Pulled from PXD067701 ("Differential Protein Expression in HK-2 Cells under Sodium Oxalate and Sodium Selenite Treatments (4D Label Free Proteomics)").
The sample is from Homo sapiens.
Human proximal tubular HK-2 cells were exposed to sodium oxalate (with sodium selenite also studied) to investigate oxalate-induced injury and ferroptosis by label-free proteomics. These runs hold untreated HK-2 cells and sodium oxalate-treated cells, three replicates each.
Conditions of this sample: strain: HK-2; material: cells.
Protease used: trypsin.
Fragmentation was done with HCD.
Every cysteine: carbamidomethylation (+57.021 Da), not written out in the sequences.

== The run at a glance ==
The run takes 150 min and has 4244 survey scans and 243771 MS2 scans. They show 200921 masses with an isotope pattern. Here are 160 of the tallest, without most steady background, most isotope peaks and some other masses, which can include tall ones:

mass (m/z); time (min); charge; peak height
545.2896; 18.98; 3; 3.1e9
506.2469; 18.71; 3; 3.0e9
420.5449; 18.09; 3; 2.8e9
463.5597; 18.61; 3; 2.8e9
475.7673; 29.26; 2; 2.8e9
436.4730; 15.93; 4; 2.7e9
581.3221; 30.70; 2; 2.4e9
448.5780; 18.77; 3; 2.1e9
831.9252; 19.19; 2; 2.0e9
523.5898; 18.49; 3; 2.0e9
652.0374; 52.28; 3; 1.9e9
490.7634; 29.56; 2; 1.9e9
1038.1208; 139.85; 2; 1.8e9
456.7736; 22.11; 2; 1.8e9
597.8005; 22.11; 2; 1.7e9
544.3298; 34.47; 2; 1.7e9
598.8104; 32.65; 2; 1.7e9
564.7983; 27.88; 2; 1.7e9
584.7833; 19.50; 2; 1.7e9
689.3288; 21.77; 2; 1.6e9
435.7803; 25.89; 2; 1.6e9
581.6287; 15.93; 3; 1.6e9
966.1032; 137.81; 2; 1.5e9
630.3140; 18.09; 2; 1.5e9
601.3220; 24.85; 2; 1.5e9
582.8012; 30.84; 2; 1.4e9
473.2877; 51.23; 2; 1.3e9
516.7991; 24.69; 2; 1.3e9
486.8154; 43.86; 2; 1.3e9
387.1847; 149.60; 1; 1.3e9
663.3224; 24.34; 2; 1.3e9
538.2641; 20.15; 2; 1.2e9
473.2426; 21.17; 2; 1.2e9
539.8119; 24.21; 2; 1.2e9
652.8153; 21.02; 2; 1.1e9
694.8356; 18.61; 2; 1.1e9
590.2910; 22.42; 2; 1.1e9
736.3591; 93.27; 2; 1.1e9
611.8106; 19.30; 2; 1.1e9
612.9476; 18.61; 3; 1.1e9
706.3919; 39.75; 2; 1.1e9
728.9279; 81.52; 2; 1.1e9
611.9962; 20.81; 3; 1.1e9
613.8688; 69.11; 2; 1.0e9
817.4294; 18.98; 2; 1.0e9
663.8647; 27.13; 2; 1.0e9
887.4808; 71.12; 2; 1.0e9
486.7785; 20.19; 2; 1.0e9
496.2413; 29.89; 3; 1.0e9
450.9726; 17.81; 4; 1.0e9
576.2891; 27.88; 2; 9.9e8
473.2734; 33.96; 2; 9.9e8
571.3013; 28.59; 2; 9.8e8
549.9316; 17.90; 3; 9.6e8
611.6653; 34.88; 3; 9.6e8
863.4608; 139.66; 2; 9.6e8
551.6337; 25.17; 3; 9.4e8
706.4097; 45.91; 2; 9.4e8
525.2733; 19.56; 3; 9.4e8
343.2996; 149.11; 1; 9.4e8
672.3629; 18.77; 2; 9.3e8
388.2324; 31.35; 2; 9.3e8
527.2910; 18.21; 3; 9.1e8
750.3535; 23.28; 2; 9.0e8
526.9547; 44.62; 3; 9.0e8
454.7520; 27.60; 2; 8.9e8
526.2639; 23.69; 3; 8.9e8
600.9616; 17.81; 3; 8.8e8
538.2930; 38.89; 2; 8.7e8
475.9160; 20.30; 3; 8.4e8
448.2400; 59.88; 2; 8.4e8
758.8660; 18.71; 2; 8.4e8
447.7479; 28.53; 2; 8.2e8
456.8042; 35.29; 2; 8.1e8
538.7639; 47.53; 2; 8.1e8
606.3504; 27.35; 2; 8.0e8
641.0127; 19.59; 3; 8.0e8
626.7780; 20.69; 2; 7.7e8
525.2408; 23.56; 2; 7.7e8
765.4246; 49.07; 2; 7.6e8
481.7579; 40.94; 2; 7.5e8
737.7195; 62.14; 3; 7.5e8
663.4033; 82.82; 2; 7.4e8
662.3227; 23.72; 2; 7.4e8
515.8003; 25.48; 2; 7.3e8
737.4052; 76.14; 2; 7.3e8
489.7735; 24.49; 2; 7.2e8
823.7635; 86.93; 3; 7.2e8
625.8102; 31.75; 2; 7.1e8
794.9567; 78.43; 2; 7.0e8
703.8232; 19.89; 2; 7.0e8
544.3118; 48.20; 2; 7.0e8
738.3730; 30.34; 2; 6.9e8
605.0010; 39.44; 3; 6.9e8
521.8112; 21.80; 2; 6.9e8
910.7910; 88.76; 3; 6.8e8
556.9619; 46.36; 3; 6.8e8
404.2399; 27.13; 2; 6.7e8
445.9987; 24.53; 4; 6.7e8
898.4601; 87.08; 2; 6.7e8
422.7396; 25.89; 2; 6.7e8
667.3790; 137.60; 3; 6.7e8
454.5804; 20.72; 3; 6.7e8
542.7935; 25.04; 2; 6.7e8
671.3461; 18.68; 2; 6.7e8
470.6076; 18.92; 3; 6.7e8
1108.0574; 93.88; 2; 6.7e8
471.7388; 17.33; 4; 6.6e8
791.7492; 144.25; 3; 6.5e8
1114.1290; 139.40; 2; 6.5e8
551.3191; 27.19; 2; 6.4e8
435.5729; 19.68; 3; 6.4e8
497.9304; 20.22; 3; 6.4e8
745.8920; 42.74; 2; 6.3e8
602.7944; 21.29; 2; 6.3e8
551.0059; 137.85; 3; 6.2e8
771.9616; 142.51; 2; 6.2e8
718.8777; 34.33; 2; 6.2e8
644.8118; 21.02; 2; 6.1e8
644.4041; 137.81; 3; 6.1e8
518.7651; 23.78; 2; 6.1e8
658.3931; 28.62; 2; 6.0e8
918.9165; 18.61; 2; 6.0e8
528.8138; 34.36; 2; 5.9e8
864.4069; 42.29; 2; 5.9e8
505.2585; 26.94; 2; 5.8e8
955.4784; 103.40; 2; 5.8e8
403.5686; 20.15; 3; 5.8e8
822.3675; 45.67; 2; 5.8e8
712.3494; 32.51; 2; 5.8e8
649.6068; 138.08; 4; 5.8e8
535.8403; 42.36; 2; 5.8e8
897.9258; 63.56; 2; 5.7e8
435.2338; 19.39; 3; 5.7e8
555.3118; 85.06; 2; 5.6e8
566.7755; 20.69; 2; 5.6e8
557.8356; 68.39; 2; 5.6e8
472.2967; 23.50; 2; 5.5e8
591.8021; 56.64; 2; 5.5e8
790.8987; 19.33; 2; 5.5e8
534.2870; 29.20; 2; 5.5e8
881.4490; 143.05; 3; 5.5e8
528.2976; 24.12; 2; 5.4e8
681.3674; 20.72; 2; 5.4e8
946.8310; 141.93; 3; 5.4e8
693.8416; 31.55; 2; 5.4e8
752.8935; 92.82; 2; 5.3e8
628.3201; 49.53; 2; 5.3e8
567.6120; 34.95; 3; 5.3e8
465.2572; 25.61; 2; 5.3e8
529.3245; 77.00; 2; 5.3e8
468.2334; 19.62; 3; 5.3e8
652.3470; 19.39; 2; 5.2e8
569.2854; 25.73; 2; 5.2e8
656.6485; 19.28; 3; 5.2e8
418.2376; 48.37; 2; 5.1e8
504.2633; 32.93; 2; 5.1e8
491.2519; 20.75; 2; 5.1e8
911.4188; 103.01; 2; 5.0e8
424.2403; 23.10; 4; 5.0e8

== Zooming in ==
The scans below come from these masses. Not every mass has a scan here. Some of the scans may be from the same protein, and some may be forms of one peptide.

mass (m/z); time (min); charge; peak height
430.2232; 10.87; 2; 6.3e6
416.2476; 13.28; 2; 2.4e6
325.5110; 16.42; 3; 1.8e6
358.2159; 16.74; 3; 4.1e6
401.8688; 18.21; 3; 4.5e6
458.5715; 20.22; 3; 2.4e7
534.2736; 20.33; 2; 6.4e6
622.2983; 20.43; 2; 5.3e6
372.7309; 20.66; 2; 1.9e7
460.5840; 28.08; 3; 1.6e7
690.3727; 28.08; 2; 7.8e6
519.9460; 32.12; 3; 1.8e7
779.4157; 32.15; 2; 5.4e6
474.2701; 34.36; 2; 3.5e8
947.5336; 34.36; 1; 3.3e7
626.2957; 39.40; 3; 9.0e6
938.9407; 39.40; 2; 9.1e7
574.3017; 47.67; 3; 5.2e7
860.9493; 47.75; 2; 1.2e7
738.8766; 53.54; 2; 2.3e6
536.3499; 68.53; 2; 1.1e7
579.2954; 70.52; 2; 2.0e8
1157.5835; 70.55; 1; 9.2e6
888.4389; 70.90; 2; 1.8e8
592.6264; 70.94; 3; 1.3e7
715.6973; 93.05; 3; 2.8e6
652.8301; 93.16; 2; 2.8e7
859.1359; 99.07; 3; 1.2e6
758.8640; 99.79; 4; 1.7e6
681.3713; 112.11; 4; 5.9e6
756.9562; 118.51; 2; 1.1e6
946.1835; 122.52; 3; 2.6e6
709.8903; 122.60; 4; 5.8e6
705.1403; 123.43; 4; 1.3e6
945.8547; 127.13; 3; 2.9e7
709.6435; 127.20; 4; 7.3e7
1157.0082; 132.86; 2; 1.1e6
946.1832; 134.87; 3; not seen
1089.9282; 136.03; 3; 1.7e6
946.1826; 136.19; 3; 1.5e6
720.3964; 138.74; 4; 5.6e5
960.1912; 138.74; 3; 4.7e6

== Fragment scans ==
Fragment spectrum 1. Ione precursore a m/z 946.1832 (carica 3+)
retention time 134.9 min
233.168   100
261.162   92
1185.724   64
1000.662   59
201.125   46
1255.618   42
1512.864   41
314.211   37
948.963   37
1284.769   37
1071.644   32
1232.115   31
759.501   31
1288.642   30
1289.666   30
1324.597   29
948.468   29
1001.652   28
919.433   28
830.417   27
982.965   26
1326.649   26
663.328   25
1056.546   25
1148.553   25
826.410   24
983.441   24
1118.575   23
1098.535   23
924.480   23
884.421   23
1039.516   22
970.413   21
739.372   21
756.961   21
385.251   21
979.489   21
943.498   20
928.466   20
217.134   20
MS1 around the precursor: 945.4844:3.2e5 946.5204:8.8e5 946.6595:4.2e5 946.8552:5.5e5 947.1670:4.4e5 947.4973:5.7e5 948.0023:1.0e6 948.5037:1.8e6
Possible identities:
1. LFLN[Deamidated]EDDKPHNPMVNAGAIVVTSLIK | 0.40
2. LFLNEDDKPHN[Deamidated]PMVNAGAIVVTSLIK | 0.35
The peaks do not settle the modification site.
From: Glutaminase kidney isoform, mitochondrial (GLS, O94925), if the peptide is right
Interpreted peaks for the leading candidate: 759.501 y(7); 1185.724 y(12); 1284.769 y(13); 1512.864 y(15); 1232.115 y(23) 2+; 261.162 b(2); 1324.597 b(11); 982.965 b(18) 2+; 1039.516 b(19) 2+; 233.168 a(2); 314.211 int. SLI

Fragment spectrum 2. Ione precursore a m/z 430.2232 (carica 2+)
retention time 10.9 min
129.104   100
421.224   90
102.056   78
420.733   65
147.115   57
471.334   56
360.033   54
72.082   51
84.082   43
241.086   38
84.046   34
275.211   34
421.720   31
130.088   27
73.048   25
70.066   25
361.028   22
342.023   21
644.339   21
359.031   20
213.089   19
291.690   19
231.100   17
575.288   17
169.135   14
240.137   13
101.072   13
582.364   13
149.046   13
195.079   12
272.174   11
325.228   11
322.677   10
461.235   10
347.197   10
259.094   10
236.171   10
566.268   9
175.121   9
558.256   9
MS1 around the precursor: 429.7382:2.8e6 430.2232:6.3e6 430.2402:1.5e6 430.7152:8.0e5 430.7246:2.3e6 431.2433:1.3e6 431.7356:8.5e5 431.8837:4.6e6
Possible identities:
1. QGVNNAEK | 0.99
From: Glutaminase kidney isoform, mitochondrial (GLS, O94925)
Interpreted peaks: 147.115 y(1); 347.197 y(3); 461.235 y(4); 575.288 y(5); 129.104 y(1)-H2O; 130.088 y(1)-NH3; 558.256 y(5)-NH3; 566.268 b(6)-H2O; 101.072 a(1); 72.082 immonium V; 84.046 immonium E-H2O; 84.082 immonium K-NH3; 102.056 immonium E

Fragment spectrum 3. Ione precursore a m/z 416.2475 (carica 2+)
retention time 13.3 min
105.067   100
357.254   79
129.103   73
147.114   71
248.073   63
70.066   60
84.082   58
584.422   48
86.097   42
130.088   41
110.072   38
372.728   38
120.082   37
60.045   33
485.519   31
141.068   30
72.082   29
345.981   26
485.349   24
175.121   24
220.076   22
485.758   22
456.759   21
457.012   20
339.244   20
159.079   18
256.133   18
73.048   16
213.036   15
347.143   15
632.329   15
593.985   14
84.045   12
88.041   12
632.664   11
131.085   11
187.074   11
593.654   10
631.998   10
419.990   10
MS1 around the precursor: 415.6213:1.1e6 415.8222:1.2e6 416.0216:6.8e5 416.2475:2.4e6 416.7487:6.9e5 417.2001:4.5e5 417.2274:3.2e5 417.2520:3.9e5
Possible identities:
1. SCVKPLK | 0.98
From: Glutaminase kidney isoform, mitochondrial (GLS, O94925)
Interpreted peaks: 147.114 y(1); 357.254 y(3); 485.349 y(4); 584.422 y(5); 372.728 y(6) 2+; 248.073 b(2); 347.143 b(3); 129.103 y(1)-H2O; 130.088 y(1)-NH3; 339.244 y(3)-H2O; 60.045 a(1); 220.076 a(2); 70.066 immonium P; 72.082 immonium V; 84.082 immonium K-NH3; 86.097 immonium L/I

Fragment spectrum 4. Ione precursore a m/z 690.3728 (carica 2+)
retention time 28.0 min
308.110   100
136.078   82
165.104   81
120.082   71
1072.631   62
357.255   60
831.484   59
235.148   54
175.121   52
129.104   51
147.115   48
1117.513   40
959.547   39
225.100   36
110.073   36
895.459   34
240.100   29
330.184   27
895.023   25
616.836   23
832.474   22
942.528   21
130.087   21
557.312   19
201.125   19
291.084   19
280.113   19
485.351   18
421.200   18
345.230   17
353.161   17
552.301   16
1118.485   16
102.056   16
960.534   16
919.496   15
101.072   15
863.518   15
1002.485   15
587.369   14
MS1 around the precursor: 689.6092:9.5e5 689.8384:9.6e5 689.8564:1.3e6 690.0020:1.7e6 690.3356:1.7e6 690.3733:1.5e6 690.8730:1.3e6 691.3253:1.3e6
Relative to scan 3, the neutral mass is about 548.25 Da heavier. Shared peaks include scan 3's y(1), y(3) and y(4).
Possible identities:
1. FCLQSCVKPLK | 0.99
From: Glutaminase kidney isoform, mitochondrial (GLS, O94925)
Interpreted peaks: 147.115 y(1); 357.255 y(3); 485.351 y(4); 831.484 y(7); 959.547 y(8); 1072.631 y(9); 616.836 y(10) 2+; 308.110 b(2); 421.200 b(3); 129.104 y(1)-H2O; 130.087 y(1)-NH3; 942.528 y(8)-NH3; 280.113 a(2); 101.072 immonium Q; 120.082 immonium F

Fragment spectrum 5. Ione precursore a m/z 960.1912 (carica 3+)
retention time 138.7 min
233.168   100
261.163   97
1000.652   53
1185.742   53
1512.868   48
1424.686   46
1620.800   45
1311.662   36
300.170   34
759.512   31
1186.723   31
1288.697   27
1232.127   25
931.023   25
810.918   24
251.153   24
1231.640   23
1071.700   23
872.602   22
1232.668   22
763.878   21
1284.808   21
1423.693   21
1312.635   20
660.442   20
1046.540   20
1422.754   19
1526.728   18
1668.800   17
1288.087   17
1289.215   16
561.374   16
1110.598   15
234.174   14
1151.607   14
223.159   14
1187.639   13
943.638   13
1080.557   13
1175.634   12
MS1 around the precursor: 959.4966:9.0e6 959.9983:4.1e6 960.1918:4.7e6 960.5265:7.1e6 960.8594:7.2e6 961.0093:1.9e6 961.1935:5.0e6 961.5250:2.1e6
Possible identities:
1. LFLNEDDK[Carbamyl]PHNPMVNAGAIVVTSLIK | 0.40
From: Glutaminase kidney isoform, mitochondrial (GLS, O94925), if the peptide is right
Interpreted peaks: 561.374 y(5); 660.442 y(6); 759.512 y(7); 872.602 y(8); 943.638 y(9); 1000.652 y(10); 1071.700 y(11); 1185.742 y(12); 1284.808 y(13); 1512.868 y(15); 931.023 y(18) 2+; 261.163 b(2); 1187.639 y(22)-NH3 2+; 233.168 a(2)

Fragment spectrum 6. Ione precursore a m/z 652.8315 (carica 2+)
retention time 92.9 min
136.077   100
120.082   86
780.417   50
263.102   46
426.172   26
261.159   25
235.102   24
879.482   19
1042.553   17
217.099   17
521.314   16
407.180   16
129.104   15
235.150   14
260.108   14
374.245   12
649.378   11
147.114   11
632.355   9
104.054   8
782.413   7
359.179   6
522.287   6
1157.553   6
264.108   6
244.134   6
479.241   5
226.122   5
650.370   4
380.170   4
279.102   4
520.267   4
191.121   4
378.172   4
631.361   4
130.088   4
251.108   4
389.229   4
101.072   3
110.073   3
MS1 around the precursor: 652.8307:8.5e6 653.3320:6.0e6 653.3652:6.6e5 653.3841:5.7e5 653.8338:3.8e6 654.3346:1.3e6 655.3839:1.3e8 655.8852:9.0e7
Possible identities:
1. FDYVMQFLNK | 0.99
From: Glutaminase kidney isoform, mitochondrial (GLS, O94925)
Interpreted peaks: 147.114 y(1); 261.159 y(2); 374.245 y(3); 521.314 y(4); 649.378 y(5); 780.417 y(6); 879.482 y(7); 1042.553 y(8); 263.102 b(2); 426.172 b(3); 129.104 y(1)-H2O; 130.088 y(1)-NH3; 244.134 y(2)-NH3; 632.355 y(5)-NH3; 251.108 int. DY-CO; 260.108 int. MQ; 279.102 int. DY; 359.179 int. VMQ; 378.172 int. DYV; 407.180 int. MQF; 520.267 int. MQFL; 101.072 immonium Q; 104.054 immonium M; 120.082 immonium F; 136.077 immonium Y

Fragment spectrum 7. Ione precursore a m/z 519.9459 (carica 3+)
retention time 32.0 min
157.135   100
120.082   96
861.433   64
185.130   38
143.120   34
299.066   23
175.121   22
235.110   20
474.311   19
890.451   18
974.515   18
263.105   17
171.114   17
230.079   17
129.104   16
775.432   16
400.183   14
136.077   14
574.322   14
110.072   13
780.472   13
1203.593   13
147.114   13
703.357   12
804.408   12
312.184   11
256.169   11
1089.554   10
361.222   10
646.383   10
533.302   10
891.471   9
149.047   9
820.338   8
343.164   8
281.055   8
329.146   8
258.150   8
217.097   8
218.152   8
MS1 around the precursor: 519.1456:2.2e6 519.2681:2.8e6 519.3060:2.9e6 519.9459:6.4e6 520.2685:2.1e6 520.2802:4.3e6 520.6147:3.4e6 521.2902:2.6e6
Possible identities:
1. AIAVNDLGTEYVHR | 0.99
From: Glutaminase kidney isoform, mitochondrial (GLS, O94925)
Interpreted peaks: 175.121 y(1); 312.184 y(2); 574.322 y(4); 703.357 y(5); 804.408 y(6); 861.433 y(7); 974.515 y(8); 1089.554 y(9); 1203.593 y(10); 185.130 b(2); 256.169 b(3); 157.135 a(2); 143.120 int. AV-CO; 171.114 int. AV; 230.079 int. ND; 343.164 int. NDL; 110.072 immonium H; 136.077 immonium Y

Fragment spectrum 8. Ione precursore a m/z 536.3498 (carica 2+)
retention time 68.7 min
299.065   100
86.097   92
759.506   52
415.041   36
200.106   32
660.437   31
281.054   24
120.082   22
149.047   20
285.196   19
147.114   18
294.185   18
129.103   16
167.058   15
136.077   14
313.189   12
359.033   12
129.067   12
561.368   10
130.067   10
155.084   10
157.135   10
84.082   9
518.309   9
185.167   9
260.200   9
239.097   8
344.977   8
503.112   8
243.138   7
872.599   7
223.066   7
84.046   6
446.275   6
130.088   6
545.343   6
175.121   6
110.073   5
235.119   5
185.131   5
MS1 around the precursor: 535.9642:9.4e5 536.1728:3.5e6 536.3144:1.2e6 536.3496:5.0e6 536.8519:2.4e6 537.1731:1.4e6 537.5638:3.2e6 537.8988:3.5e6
Possible identities:
1. AGAIVVTSLIK | 0.99
From: Glutaminase kidney isoform, mitochondrial (GLS, O94925)
Interpreted peaks: 147.114 y(1); 260.200 y(2); 561.368 y(5); 660.437 y(6); 759.506 y(7); 872.599 y(8); 129.067 b(2); 200.106 b(3); 313.189 b(4); 129.103 y(1)-H2O; 130.088 y(1)-NH3; 285.196 a(4); 84.082 immonium K-NH3; 86.097 immonium L/I

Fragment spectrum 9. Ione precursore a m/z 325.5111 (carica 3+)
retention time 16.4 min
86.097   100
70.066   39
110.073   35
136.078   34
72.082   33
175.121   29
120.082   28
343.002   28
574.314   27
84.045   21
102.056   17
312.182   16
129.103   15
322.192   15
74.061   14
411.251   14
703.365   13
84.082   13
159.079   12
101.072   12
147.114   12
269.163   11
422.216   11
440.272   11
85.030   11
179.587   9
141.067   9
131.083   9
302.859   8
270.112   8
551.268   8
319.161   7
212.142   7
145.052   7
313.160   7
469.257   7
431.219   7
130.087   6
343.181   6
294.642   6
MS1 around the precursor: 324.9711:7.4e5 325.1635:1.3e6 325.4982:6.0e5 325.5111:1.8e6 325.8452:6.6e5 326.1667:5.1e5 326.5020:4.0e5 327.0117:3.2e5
Compared with scan 7, this peptide measures about 583.30 Da lighter. Recurring here: scan 7's y(1), y(2), y(4) and y(5).
Possible identities:
1. LGTEYVHR | 0.99
From: Glutaminase kidney isoform, mitochondrial (GLS, O94925)
Interpreted peaks: 175.121 y(1); 312.182 y(2); 411.251 y(3); 574.314 y(4); 703.365 y(5); 431.219 y(7) 2+; 343.181 y(5)-H2O 2+; 422.216 y(7)-H2O 2+; 131.083 int. GT-CO; 141.067 int. GT-H2O; 159.079 int. GT; 72.082 immonium V; 74.061 immonium T; 84.045 immonium E-H2O; 86.097 immonium L/I; 102.056 immonium E; 110.073 immonium H; 136.078 immonium Y

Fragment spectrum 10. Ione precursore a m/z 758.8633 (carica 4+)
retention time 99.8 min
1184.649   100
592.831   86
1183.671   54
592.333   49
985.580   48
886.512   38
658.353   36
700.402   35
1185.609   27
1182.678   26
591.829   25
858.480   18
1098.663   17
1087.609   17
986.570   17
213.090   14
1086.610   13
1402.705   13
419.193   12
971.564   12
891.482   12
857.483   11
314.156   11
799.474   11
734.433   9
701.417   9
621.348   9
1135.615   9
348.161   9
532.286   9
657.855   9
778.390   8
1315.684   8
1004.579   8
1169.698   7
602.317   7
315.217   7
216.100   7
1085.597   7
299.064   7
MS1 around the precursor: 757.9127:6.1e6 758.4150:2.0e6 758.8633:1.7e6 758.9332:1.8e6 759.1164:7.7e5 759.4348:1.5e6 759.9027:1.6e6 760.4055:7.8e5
Possible identities: no reliable match

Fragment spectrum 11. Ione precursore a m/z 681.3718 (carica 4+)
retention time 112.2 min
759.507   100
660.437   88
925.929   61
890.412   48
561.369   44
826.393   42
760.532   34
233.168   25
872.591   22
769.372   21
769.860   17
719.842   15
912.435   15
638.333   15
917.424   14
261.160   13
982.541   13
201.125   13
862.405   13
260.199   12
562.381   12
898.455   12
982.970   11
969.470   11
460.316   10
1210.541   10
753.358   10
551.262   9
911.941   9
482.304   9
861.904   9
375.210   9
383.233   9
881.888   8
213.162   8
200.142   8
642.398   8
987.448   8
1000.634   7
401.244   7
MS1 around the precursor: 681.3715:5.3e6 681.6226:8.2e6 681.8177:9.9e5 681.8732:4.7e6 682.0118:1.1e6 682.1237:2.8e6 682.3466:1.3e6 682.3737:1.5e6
Relative to scan 8, the neutral mass is about 1650.77 Da heavier. The peaks in common include that scan's y(2), y(5), y(6), y(7) and y(8).
Possible identities:
1. FLNEDDKPHNPMVNAGAIVVTSLIK | 0.99
From: Glutaminase kidney isoform, mitochondrial (GLS, O94925)
Interpreted peaks: 260.199 y(2); 460.316 y(4); 561.369 y(5); 660.437 y(6); 759.507 y(7); 872.591 y(8); 1000.634 y(10); 261.160 b(2); 375.210 b(3); 862.405 b(7); 1210.541 b(10); 719.842 b(12) 2+; 769.372 b(13) 2+; 826.393 b(14) 2+; 551.262 b(14) 3+; 861.904 b(15) 2+; 890.412 b(16) 2+; 925.929 b(17) 2+; 881.888 b(16)-NH3 2+; 917.424 b(17)-NH3 2+; 233.168 a(2); 201.125 int. VT; 213.162 int. IV; 401.244 int. VTSL

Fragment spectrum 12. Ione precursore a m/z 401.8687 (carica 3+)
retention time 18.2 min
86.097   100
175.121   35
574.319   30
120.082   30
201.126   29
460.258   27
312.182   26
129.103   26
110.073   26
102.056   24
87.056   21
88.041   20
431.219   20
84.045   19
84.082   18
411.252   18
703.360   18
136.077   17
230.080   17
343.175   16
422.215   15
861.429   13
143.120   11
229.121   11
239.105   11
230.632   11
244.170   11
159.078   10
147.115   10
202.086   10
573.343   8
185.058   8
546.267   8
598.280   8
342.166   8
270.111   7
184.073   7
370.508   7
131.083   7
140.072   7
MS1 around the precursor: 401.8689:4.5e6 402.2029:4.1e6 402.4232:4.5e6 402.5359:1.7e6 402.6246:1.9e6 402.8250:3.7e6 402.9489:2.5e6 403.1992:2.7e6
Against scan 9, this peptide measures about 229.07 Da heavier. Shared peaks include that scan's y(1), y(2), y(3), y(4), y(5) and y(7) 2+.
Possible identities:
1. NDLGTEYVHR | 0.99
From: Glutaminase kidney isoform, mitochondrial (GLS, O94925)
Interpreted peaks: 175.121 y(1); 312.182 y(2); 411.252 y(3); 574.319 y(4); 703.360 y(5); 861.429 y(7); 431.219 y(7) 2+; 230.080 b(2); 343.175 y(5)-H2O 2+; 422.215 y(7)-H2O 2+; 87.056 a(1); 202.086 a(2); 131.083 int. GT-CO; 159.078 int. GT; 201.126 int. DL-CO; 229.121 int. DL; 84.045 immonium E-H2O; 86.097 immonium L/I; 88.041 immonium D; 102.056 immonium E; 110.073 immonium H; 136.077 immonium Y

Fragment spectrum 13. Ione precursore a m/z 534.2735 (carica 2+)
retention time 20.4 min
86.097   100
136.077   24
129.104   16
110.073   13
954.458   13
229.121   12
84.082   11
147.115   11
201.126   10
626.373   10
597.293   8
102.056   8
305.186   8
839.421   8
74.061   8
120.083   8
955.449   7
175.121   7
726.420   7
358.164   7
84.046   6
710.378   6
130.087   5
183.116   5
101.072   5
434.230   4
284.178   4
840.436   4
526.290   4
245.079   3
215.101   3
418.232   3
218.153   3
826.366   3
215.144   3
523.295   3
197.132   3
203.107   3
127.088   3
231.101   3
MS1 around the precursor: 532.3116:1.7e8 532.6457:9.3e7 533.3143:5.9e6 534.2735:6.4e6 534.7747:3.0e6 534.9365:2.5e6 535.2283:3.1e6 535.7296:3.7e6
Possible identities:
1. IDELYESAK | 0.99
From: Glutaminase kidney isoform, mitochondrial (GLS, O94925)
Interpreted peaks: 147.115 y(1); 218.153 y(2); 305.186 y(3); 434.230 y(4); 597.293 y(5); 710.378 y(6); 839.421 y(7); 954.458 y(8); 229.121 b(2); 358.164 b(3); 129.104 y(1)-H2O; 130.087 y(1)-NH3; 201.126 a(2); 245.079 int. DE; 84.046 immonium E-H2O; 84.082 immonium K-NH3; 86.097 immonium L/I; 102.056 immonium E; 136.077 immonium Y

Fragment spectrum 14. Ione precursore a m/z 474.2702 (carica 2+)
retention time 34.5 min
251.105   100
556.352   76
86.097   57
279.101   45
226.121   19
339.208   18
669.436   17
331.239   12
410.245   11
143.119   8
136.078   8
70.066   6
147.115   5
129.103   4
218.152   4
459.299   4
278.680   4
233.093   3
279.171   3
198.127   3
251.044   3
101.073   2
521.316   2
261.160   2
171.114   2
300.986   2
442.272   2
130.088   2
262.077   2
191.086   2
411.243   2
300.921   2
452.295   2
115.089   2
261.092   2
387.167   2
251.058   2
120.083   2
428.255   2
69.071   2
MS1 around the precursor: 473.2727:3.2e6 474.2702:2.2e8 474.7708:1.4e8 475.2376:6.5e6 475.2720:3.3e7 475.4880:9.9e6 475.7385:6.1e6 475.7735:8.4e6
Possible identities:
1. DYIPQLAK | 0.99
From: Glutaminase kidney isoform, mitochondrial (GLS, O94925)
Interpreted peaks: 147.115 y(1); 218.152 y(2); 331.239 y(3); 459.299 y(4); 556.352 y(5); 278.680 y(5) 2+; 669.436 y(6); 279.101 b(2); 129.103 y(1)-H2O; 130.088 y(1)-NH3; 442.272 y(4)-NH3; 261.092 b(2)-H2O; 251.105 a(2); 198.127 int. PQ-CO; 226.121 int. PQ; 339.208 int. IPQ; 410.245 int. PQLA; 452.295 int. IPQL; 70.066 immonium P; 86.097 immonium L/I; 101.073 immonium Q; 136.078 immonium Y

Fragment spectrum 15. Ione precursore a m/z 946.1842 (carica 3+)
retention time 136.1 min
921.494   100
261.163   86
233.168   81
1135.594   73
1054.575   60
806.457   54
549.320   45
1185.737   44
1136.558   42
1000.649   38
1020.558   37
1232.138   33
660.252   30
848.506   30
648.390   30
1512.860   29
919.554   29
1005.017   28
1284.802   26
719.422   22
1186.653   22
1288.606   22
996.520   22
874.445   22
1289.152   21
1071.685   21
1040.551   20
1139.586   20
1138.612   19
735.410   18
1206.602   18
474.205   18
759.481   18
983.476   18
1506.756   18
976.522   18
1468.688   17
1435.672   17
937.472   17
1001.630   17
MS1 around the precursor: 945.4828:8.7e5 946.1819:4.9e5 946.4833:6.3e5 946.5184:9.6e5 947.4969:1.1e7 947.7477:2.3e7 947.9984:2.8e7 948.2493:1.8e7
Possible identities:
1. LFLNEDDKPHN[Deamidated]PMVNAGAIVVTSLIK | 0.40
2. LFLN[Deamidated]EDDKPHNPMVNAGAIVVTSLIK | 0.35
The peaks do not settle the modification site.
From: Glutaminase kidney isoform, mitochondrial (GLS, O94925), if the peptide is right
Interpreted peaks for the leading candidate: 1000.649 y(10); 1071.685 y(11); 1185.737 y(12); 1284.802 y(13); 1232.138 y(23) 2+; 261.163 b(2); 1289.152 b(24) 2+; 233.168 a(2)

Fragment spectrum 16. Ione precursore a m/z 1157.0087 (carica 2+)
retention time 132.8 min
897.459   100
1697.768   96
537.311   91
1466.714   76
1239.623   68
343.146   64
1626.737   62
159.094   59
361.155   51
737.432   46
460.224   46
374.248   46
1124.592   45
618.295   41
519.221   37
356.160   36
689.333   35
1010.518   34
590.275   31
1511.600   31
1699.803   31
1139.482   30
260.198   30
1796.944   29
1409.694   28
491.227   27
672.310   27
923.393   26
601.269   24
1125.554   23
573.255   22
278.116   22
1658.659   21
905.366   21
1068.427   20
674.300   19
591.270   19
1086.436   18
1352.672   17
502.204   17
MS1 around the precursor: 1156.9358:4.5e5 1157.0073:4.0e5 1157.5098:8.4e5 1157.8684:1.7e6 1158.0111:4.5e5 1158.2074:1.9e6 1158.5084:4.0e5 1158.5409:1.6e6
Possible identities:
1. NTLSLMHSCGMYDFSGQFAF | 0.30
From: Glutaminase kidney isoform, mitochondrial (GLS, O94925) (or a close relative), if the peptide is right
Interpreted peaks: none

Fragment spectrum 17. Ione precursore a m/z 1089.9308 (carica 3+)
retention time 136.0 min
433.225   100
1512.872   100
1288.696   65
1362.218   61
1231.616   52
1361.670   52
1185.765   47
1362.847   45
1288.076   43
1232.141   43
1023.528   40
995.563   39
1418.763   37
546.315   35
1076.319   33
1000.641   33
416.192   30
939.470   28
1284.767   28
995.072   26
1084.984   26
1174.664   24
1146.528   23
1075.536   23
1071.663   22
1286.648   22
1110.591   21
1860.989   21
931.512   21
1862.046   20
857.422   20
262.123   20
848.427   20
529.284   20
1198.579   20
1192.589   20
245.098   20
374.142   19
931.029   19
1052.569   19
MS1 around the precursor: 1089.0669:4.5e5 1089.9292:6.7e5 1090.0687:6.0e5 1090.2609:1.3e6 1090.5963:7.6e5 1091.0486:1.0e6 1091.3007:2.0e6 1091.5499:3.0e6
Possible identities:
1. FNK[Carbamyl]LFLNEDDKPHNPMVNAGAIVVTSLIK | 0.40
From: Glutaminase kidney isoform, mitochondrial (GLS, O94925), if the peptide is right
Interpreted peaks: 1000.641 y(10); 1071.663 y(11); 1284.767 y(13); 1512.872 y(15); 931.029 y(18) 2+; 995.072 y(19) 2+; 1052.569 y(20) 2+; 1231.616 y(23) 2+; 262.123 b(2); 433.225 b(3); 1198.579 b(21) 2+; 416.192 b(3)-NH3; 529.284 b(4)-NH3

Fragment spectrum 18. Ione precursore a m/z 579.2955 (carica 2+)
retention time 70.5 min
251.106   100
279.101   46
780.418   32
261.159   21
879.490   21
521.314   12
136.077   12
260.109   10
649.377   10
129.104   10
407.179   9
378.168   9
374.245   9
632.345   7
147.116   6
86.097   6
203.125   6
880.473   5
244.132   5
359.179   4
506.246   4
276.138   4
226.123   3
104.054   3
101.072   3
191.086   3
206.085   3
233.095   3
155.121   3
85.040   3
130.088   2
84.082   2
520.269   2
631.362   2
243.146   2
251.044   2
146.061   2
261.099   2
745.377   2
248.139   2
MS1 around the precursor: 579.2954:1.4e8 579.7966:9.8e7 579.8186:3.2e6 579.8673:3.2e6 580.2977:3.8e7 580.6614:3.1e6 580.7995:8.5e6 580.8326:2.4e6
Against scan 6, this peptide measures about 147.07 Da lighter. Recurring here: scan 6's y(1), y(2), y(3), y(4), y(5), y(6) and y(7). Moved by the same mass: scan 6's b(3) to 279.101 (b(2) here).
Possible identities:
1. DYVMQFLNK | 0.99
From: Glutaminase kidney isoform, mitochondrial (GLS, O94925)
Interpreted peaks: 147.116 y(1); 261.159 y(2); 374.245 y(3); 521.314 y(4); 649.377 y(5); 780.418 y(6); 879.490 y(7); 279.101 b(2); 378.168 b(3); 129.104 y(1)-H2O; 130.088 y(1)-NH3; 243.146 y(2)-H2O; 244.132 y(2)-NH3; 632.345 y(5)-NH3; 251.106 a(2); 260.109 int. MQ; 276.138 int. QF; 359.179 int. VMQ; 407.179 int. MQF; 520.269 int. MQFL; 84.082 immonium K-NH3; 86.097 immonium L/I; 101.072 immonium Q; 104.054 immonium M; 136.077 immonium Y

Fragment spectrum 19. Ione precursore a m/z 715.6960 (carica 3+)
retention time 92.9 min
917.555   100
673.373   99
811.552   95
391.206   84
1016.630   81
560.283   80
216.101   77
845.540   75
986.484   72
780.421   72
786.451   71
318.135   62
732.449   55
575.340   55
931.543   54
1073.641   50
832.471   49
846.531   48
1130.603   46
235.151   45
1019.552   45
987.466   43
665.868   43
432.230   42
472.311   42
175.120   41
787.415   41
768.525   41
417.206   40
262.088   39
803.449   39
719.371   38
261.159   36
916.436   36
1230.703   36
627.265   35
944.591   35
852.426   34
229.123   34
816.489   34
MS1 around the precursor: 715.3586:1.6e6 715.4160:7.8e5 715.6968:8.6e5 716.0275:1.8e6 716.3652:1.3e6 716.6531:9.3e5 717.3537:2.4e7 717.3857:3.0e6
Possible identities:
1. QGVNNAEKFDYVMQFLNK | 0.60
2. FVRDMIREVCGFAPYER | 0.10
Another sequence also explains some of the peaks.
From: Glutaminase kidney isoform, mitochondrial (GLS, O94925), if the peptide is right
Interpreted peaks for the leading candidate: 261.159 y(2); 780.421 y(6)

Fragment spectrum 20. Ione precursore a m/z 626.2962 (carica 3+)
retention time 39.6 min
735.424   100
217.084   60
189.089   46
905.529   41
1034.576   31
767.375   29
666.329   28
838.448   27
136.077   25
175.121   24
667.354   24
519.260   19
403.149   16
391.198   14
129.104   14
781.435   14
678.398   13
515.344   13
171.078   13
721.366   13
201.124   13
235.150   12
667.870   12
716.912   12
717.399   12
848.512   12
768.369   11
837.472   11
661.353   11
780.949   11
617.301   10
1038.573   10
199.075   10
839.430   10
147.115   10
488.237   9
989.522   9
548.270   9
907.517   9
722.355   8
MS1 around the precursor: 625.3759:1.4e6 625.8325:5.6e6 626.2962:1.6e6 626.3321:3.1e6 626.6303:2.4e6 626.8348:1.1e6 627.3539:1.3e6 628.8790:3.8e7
Possible identities:
1. AGNEYVGFSNATFQSER | 0.90
From: Glutaminase kidney isoform, mitochondrial (GLS, O94925)
Interpreted peaks: 175.121 y(1); 391.198 y(3); 519.260 y(4); 666.329 y(5); 767.375 y(6); 136.077 immonium Y

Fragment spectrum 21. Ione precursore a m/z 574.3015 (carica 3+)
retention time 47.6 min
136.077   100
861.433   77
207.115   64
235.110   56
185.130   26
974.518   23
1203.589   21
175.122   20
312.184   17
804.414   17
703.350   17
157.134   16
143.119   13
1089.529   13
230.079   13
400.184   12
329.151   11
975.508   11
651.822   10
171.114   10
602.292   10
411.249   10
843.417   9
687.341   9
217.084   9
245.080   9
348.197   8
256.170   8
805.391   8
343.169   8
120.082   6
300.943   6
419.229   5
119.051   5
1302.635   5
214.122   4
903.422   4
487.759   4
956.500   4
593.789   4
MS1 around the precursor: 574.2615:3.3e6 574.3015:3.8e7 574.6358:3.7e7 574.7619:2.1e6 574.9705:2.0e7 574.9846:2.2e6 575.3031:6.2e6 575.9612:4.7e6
Compared with scan 7, this peptide measures about 163.07 Da heavier. The peaks in common include scan 7's y(1), y(2), y(5), y(6), y(7), y(8), y(9) and y(10). Moved by the same mass: that scan's b(2) to 348.197 (b(3) here), b(3) to 419.229 (b(4) here).
Possible identities:
1. YAIAVNDLGTEYVHR | 0.99
From: Glutaminase kidney isoform, mitochondrial (GLS, O94925)
Interpreted peaks: 175.122 y(1); 312.184 y(2); 411.249 y(3); 703.350 y(5); 804.414 y(6); 861.433 y(7); 974.518 y(8); 487.759 y(8) 2+; 1089.529 y(9); 1203.589 y(10); 602.292 y(10) 2+; 1302.635 y(11); 651.822 y(11) 2+; 687.341 y(12) 2+; 235.110 b(2); 348.197 b(3); 419.229 b(4); 343.169 y(5)-H2O 2+; 956.500 y(8)-H2O; 593.789 y(10)-NH3 2+; 843.417 b(8)-NH3; 207.115 a(2); 143.119 int. AV-CO; 157.134 int. AI-CO; 171.114 int. AV; 185.130 int. AI; 214.122 int. VN; 230.079 int. ND; 329.151 int. VND; 400.184 int. AVND; 136.077 immonium Y

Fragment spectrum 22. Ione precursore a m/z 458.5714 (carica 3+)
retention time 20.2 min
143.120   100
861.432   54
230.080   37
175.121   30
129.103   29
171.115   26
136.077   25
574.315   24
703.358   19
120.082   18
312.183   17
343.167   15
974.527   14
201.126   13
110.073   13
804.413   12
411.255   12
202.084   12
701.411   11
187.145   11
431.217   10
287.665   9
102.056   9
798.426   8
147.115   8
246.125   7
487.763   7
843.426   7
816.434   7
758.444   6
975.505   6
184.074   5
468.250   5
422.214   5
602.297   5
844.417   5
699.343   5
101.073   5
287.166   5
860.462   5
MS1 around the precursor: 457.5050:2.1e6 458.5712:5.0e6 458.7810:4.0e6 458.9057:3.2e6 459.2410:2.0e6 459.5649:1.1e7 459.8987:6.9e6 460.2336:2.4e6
Relative to scan 12, this peptide measures about 170.11 Da heavier. The peaks in common include that scan's y(1), y(2), y(3), y(4), y(5), y(7) and y(7) 2+.
Possible identities:
1. AVNDLGTEYVHR | 0.99
From: Glutaminase kidney isoform, mitochondrial (GLS, O94925)
Interpreted peaks: 175.121 y(1); 312.183 y(2); 411.255 y(3); 574.315 y(4); 287.665 y(4) 2+; 703.358 y(5); 804.413 y(6); 861.432 y(7); 431.217 y(7) 2+; 974.527 y(8); 487.763 y(8) 2+; 602.297 y(10) 2+; 171.115 b(2); 843.426 y(7)-H2O; 844.417 y(7)-NH3; 422.214 y(7)-H2O 2+; 143.120 a(2); 202.084 int. ND-CO; 230.080 int. ND; 343.167 int. NDL; 102.056 immonium E; 110.073 immonium H; 136.077 immonium Y

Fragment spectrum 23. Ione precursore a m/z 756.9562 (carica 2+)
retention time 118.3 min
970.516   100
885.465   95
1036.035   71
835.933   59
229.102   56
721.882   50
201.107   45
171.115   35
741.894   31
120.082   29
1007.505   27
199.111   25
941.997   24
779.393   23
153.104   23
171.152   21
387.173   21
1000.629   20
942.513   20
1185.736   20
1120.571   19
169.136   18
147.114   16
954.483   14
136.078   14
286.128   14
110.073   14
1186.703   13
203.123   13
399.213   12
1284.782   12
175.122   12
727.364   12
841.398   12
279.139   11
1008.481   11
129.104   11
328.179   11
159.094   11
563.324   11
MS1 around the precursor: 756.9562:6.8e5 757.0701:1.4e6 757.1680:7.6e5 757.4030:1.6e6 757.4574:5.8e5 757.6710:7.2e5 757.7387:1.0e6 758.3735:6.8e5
Possible identities:
1. PMVNAGAIVVTSLIK | 0.55
From: Glutaminase kidney isoform, mitochondrial (GLS, O94925), if the peptide is right
Interpreted peaks: 147.114 y(1); 1000.629 y(10); 1185.736 y(12); 1284.782 y(13); 229.102 b(2); 129.104 y(1)-H2O; 201.107 a(2)

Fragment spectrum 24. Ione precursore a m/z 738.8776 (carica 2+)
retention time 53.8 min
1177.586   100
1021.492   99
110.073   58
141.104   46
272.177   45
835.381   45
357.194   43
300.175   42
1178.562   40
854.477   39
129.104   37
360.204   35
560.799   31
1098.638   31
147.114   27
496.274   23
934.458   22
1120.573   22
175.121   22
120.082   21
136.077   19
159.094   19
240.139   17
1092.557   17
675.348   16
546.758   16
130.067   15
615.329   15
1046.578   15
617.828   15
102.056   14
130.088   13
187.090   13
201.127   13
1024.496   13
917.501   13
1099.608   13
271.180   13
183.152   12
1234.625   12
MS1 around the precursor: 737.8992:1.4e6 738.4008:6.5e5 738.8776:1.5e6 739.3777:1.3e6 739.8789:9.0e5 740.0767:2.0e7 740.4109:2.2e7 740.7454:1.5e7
Possible identities:
1. LWGVSVCTVDGQR | 0.99
From: Glutaminase kidney isoform, mitochondrial (GLS, O94925)
Interpreted peaks: 175.121 y(1); 360.204 y(3); 675.348 y(6); 835.381 y(7); 934.458 y(8); 1021.492 y(9); 1120.573 y(10); 1177.586 y(11); 300.175 b(2); 357.194 b(3); 272.177 a(2); 201.127 int. TV; 159.094 immonium W

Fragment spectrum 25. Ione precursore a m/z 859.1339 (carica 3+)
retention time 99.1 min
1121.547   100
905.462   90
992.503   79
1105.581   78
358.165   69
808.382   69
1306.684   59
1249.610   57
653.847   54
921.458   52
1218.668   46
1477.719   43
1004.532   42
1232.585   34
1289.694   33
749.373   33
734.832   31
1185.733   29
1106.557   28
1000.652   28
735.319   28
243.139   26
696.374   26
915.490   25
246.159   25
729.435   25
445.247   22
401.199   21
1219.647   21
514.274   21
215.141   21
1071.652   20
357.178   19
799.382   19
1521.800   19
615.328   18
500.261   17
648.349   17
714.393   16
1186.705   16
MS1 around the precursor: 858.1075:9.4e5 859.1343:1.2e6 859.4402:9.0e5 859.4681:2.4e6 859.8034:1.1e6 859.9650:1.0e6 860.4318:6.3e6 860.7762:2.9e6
Possible identities: no peptide assigned

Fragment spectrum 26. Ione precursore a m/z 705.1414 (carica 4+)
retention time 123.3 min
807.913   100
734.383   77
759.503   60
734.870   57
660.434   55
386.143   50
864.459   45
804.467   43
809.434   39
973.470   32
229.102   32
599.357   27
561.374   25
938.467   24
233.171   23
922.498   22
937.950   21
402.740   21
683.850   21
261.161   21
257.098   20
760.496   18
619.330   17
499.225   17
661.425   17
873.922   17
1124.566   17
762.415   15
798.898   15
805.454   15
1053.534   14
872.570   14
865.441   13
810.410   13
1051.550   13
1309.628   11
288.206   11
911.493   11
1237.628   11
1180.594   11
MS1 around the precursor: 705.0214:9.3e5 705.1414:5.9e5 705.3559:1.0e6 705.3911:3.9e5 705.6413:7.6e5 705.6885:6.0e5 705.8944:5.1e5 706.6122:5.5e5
Possible identities:
1. LFLNED[Dehydrated]DKPHNPMVNAGAIVVTSLIK | 0.15
2. LFLNEDD[Dehydrated]KPHNPMVNAGAIVVTSLIK | 0.15
3. LFLNE[Dehydrated]DDKPHNPMVNAGAIVVTSLIK | 0.05
The peaks do not settle the modification site.
From: Glutaminase kidney isoform, mitochondrial (GLS, O94925), if the peptide is right
Interpreted peaks for the leading candidate: 660.434 y(6); 759.503 y(7); 261.161 b(2); 873.922 b(15) 2+; 937.950 b(17) 2+; 973.470 b(18) 2+; 805.454 y(16)-NH3 2+

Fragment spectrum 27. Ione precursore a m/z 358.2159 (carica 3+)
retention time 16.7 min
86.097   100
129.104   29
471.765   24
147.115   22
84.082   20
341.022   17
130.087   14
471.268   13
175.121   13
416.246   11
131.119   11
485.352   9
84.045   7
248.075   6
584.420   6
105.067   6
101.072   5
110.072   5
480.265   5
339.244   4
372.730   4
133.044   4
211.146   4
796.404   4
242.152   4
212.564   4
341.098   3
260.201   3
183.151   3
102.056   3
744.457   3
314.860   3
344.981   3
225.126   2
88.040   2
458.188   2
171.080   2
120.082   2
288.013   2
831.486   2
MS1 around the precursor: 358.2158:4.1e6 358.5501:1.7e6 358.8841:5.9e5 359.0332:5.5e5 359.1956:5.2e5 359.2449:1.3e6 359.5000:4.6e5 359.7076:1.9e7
Compared with scan 3, the neutral mass is about 241.15 Da heavier. Recurring here: scan 3's y(1), y(4), y(5) and y(6) 2+.
Possible identities:
1. LQSCVKPLK | 0.99
From: Glutaminase kidney isoform, mitochondrial (GLS, O94925)
Interpreted peaks: 147.115 y(1); 260.201 y(2); 485.352 y(4); 584.420 y(5); 744.457 y(6); 372.730 y(6) 2+; 831.486 y(7); 416.246 y(7) 2+; 242.152 b(2); 129.104 y(1)-H2O; 130.087 y(1)-NH3; 339.244 y(3)-H2O; 471.268 y(8)-H2O 2+; 471.765 y(8)-NH3 2+; 225.126 b(2)-NH3; 796.404 b(7)-NH3; 183.151 int. PL-CO; 211.146 int. PL; 248.075 int. SC; 84.045 immonium Q-NH3; 84.082 immonium K-NH3; 86.097 immonium L/I; 101.072 immonium Q; 133.044 immonium C(cam)

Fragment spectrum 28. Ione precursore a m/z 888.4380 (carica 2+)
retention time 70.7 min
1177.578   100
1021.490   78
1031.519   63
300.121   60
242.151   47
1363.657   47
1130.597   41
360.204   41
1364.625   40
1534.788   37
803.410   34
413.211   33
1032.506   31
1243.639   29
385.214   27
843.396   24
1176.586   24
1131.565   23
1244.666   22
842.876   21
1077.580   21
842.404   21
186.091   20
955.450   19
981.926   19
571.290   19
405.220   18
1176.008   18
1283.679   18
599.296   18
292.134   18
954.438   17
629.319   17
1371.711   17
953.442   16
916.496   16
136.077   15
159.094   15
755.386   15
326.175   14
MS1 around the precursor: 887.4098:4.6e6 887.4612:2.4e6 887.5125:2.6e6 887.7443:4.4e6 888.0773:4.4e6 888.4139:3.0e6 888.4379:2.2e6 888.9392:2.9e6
Relative to scan 24, this peptide measures about 299.12 Da heavier. Shared peaks include scan 24's y(3), y(9) and y(11). Shifted by that mass: that scan's b(2) to 599.296 (b(5) here).
Possible identities:
1. SPDLWGVSVCTVDGQR | 0.85
From: Glutaminase kidney isoform, mitochondrial (GLS, O94925)
Interpreted peaks: 360.204 y(3); 1021.490 y(9); 1177.578 y(11); 1363.657 y(12); 300.121 b(3); 413.211 b(4); 599.296 b(5); 755.386 b(7); 842.404 b(8); 385.214 a(4); 326.175 int. PDL; 159.094 immonium W

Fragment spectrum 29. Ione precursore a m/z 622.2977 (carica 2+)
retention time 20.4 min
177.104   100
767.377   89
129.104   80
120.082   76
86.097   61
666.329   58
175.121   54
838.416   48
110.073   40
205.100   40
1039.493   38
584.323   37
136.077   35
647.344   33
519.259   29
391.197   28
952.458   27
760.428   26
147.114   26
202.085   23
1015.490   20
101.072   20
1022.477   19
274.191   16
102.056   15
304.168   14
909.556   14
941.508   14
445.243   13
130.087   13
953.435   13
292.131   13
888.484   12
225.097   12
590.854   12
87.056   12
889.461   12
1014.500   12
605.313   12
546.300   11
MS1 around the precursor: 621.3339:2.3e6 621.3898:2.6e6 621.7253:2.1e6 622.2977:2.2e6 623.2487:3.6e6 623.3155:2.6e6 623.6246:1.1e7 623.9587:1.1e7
Against scan 20, this peptide measures about 633.29 Da lighter. The peaks in common include that scan's y(1), y(3), y(4), y(5) and y(6).
Possible identities:
1. GFSNATFQSER | 0.99
From: Glutaminase kidney isoform, mitochondrial (GLS, O94925)
Interpreted peaks: 175.121 y(1); 304.168 y(2); 391.197 y(3); 519.259 y(4); 666.329 y(5); 767.377 y(6); 838.416 y(7); 952.458 y(8); 1039.493 y(9); 205.100 b(2); 292.131 b(3); 177.104 a(2); 202.085 int. SN; 87.056 immonium N; 101.072 immonium Q; 102.056 immonium E; 120.082 immonium F

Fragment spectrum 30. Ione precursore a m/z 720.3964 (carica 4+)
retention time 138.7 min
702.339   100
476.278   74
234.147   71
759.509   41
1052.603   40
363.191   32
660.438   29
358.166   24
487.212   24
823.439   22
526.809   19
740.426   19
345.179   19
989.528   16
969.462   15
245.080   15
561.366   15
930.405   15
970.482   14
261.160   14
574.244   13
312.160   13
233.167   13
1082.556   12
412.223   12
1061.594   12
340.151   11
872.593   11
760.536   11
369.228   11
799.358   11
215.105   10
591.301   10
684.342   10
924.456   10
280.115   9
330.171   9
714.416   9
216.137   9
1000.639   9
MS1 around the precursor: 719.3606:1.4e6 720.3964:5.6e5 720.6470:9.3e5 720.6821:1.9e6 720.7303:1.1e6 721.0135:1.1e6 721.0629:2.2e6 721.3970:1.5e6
Possible identities:
1. LFLNEDDK[Carbamyl]PHNPMVNAGAIVVTSLIK | 0.35
From: Glutaminase kidney isoform, mitochondrial (GLS, O94925), if the peptide is right
Interpreted peaks: 561.366 y(5); 660.438 y(6); 759.509 y(7); 872.593 y(8); 1000.639 y(10); 261.160 b(2); 233.167 a(2)

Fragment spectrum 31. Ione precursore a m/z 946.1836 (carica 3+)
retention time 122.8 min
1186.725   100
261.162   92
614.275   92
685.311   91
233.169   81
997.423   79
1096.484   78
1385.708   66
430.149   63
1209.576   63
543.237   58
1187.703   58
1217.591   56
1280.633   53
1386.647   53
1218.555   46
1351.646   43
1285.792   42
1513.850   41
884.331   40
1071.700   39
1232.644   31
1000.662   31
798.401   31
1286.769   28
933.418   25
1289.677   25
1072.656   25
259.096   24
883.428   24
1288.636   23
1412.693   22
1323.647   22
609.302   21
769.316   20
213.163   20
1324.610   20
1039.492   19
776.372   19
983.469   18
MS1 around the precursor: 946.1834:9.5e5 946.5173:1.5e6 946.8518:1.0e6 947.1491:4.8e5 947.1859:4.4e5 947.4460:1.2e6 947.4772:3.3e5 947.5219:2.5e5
Possible identities:
1. LFLNEDDKPHNPMVN[Deamidated]AGAIVVTSLIK | 0.90
From: Glutaminase kidney isoform, mitochondrial (GLS, O94925)
Interpreted peaks: 1000.662 y(10); 1071.700 y(11); 1186.725 y(12); 1285.792 y(13); 1513.850 y(15); 261.162 b(2); 1209.576 b(10); 1323.647 b(11); 776.372 b(13) 2+; 883.428 b(15) 2+; 1039.492 b(19) 2+; 1232.644 b(23) 2+; 1280.633 b(24)-NH3 2+; 233.169 a(2)

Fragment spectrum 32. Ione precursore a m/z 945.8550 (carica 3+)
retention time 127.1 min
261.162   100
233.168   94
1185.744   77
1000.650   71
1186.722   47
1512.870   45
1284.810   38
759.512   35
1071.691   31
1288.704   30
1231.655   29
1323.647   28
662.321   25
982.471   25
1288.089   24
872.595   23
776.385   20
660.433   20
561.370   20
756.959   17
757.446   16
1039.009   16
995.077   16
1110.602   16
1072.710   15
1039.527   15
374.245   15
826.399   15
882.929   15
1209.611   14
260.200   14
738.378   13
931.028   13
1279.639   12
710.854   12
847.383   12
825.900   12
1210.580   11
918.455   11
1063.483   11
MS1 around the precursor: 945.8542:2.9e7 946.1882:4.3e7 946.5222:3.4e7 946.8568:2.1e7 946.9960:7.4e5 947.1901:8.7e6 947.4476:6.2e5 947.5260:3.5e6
Compared with scan 31, the neutral mass is about 0.99 Da lighter. Recurring here: that scan's b(2), b(11), b(13) 2+, y(10) and y(11). Moved by the same mass, divided by the ion's charge: scan 31's b(15) 2+ to 882.929, b(19) 2+ to 1039.009, y(12) to 1185.744, y(13) to 1284.810, y(15) to 1512.870.
Possible identities:
1. LFLNEDDKPHNPMVNAGAIVVTSLIK | 0.99
From: Glutaminase kidney isoform, mitochondrial (GLS, O94925)
Interpreted peaks: 260.200 y(2); 561.370 y(5); 660.433 y(6); 759.512 y(7); 872.595 y(8); 1000.650 y(10); 1071.691 y(11); 1185.744 y(12); 1284.810 y(13); 1512.870 y(15); 756.959 y(15) 2+; 931.028 y(18) 2+; 995.077 y(19) 2+; 1231.655 y(23) 2+; 261.162 b(2); 374.245 b(3); 847.383 b(7); 1209.611 b(10); 1323.647 b(11); 662.321 b(11) 2+; 710.854 b(12) 2+; 776.385 b(13) 2+; 825.900 b(14) 2+; 882.929 b(15) 2+; 918.455 b(16) 2+; 982.471 b(18) 2+; 1039.009 b(19) 2+; 1279.639 b(24)-H2O 2+; 233.168 a(2); 826.399 b(14) 2+ M+1

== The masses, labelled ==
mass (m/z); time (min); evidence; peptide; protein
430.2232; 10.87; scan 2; QGVNNAEK; GLS
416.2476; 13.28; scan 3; SCVKPLK; GLS
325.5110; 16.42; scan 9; LGTEYVHR; GLS
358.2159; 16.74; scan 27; LQSCVKPLK; GLS
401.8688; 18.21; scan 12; NDLGTEYVHR; GLS
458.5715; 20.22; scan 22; AVNDLGTEYVHR; GLS
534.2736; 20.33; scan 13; IDELYESAK; GLS
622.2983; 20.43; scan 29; GFSNATFQSER; GLS
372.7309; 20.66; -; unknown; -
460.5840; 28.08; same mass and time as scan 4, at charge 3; FCLQSCVKPLK; GLS
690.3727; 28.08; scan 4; FCLQSCVKPLK; GLS
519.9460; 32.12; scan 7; AIAVNDLGTEYVHR; GLS
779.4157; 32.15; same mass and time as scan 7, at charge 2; AIAVNDLGTEYVHR; GLS
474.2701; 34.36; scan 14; DYIPQLAK; GLS
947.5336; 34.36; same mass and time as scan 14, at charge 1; DYIPQLAK; GLS
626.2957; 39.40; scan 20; AGNEYVGFSNATFQSER; GLS
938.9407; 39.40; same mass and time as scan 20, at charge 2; AGNEYVGFSNATFQSER; GLS
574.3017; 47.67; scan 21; YAIAVNDLGTEYVHR; GLS
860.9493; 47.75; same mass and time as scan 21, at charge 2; YAIAVNDLGTEYVHR; GLS
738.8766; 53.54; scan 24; LWGVSVCTVDGQR; GLS
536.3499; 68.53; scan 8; AGAIVVTSLIK; GLS
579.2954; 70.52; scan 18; DYVMQFLNK; GLS
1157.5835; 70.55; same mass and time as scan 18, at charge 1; DYVMQFLNK; GLS
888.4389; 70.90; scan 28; SPDLWGVSVCTVDGQR; GLS
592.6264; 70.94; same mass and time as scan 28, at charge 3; SPDLWGVSVCTVDGQR; GLS
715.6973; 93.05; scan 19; QGVNNAEKFDYVMQFLNK (uncertain); GLS, if the peptide is right
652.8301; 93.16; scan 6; FDYVMQFLNK; GLS
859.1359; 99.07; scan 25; unknown; -
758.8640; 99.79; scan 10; unknown; -
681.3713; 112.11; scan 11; FLNEDDKPHNPMVNAGAIVVTSLIK; GLS
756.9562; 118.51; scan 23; PMVNAGAIVVTSLIK (uncertain); GLS, if the peptide is right
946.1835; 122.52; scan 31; LFLNEDDKPHNPMVN[Deamidated]AGAIVVTSLIK; GLS
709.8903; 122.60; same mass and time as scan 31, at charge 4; LFLNEDDKPHNPMVN[Deamidated]AGAIVVTSLIK; GLS
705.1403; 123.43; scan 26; LFLNED[Dehydrated]DKPHNPMVNAGAIVVTSLIK (only a guess); GLS, if the peptide is right
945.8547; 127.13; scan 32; LFLNEDDKPHNPMVNAGAIVVTSLIK; GLS
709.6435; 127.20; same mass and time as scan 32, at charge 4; LFLNEDDKPHNPMVNAGAIVVTSLIK; GLS
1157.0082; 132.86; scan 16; NTLSLMHSCGMYDFSGQFAF (only a guess); GLS (or a close relative), if the peptide is right
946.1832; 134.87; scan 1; LFLN[Deamidated]EDDKPHNPMVNAGAIVVTSLIK (only a guess); GLS, if the peptide is right
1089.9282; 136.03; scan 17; FNK[Carbamyl]LFLNEDDKPHNPMVNAGAIVVTSLIK (only a guess); GLS, if the peptide is right
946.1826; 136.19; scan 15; LFLNEDDKPHN[Deamidated]PMVNAGAIVVTSLIK (only a guess); GLS, if the peptide is right
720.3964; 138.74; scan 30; LFLNEDDK[Carbamyl]PHNPMVNAGAIVVTSLIK (only a guess); GLS, if the peptide is right
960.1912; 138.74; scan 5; LFLNEDDK[Carbamyl]PHNPMVNAGAIVVTSLIK (only a guess); GLS, if the peptide is right

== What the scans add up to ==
- Scans 2, 3, 4, 6, 7, 8, 9, 11, 12, 13, 14, 18, 20, 21, 22, 24, 27, 28, 29, 31 and 32: 20 peptides of Glutaminase kidney isoform, mitochondrial (GLS, O94925). These scans cover residues 231-239, 248-255, 257-272, 282-307, 321-364 and 366-382 of its 669 residues. Scans 1, 5, 15, 16, 17, 19, 23, 26 and 30 may belong here too.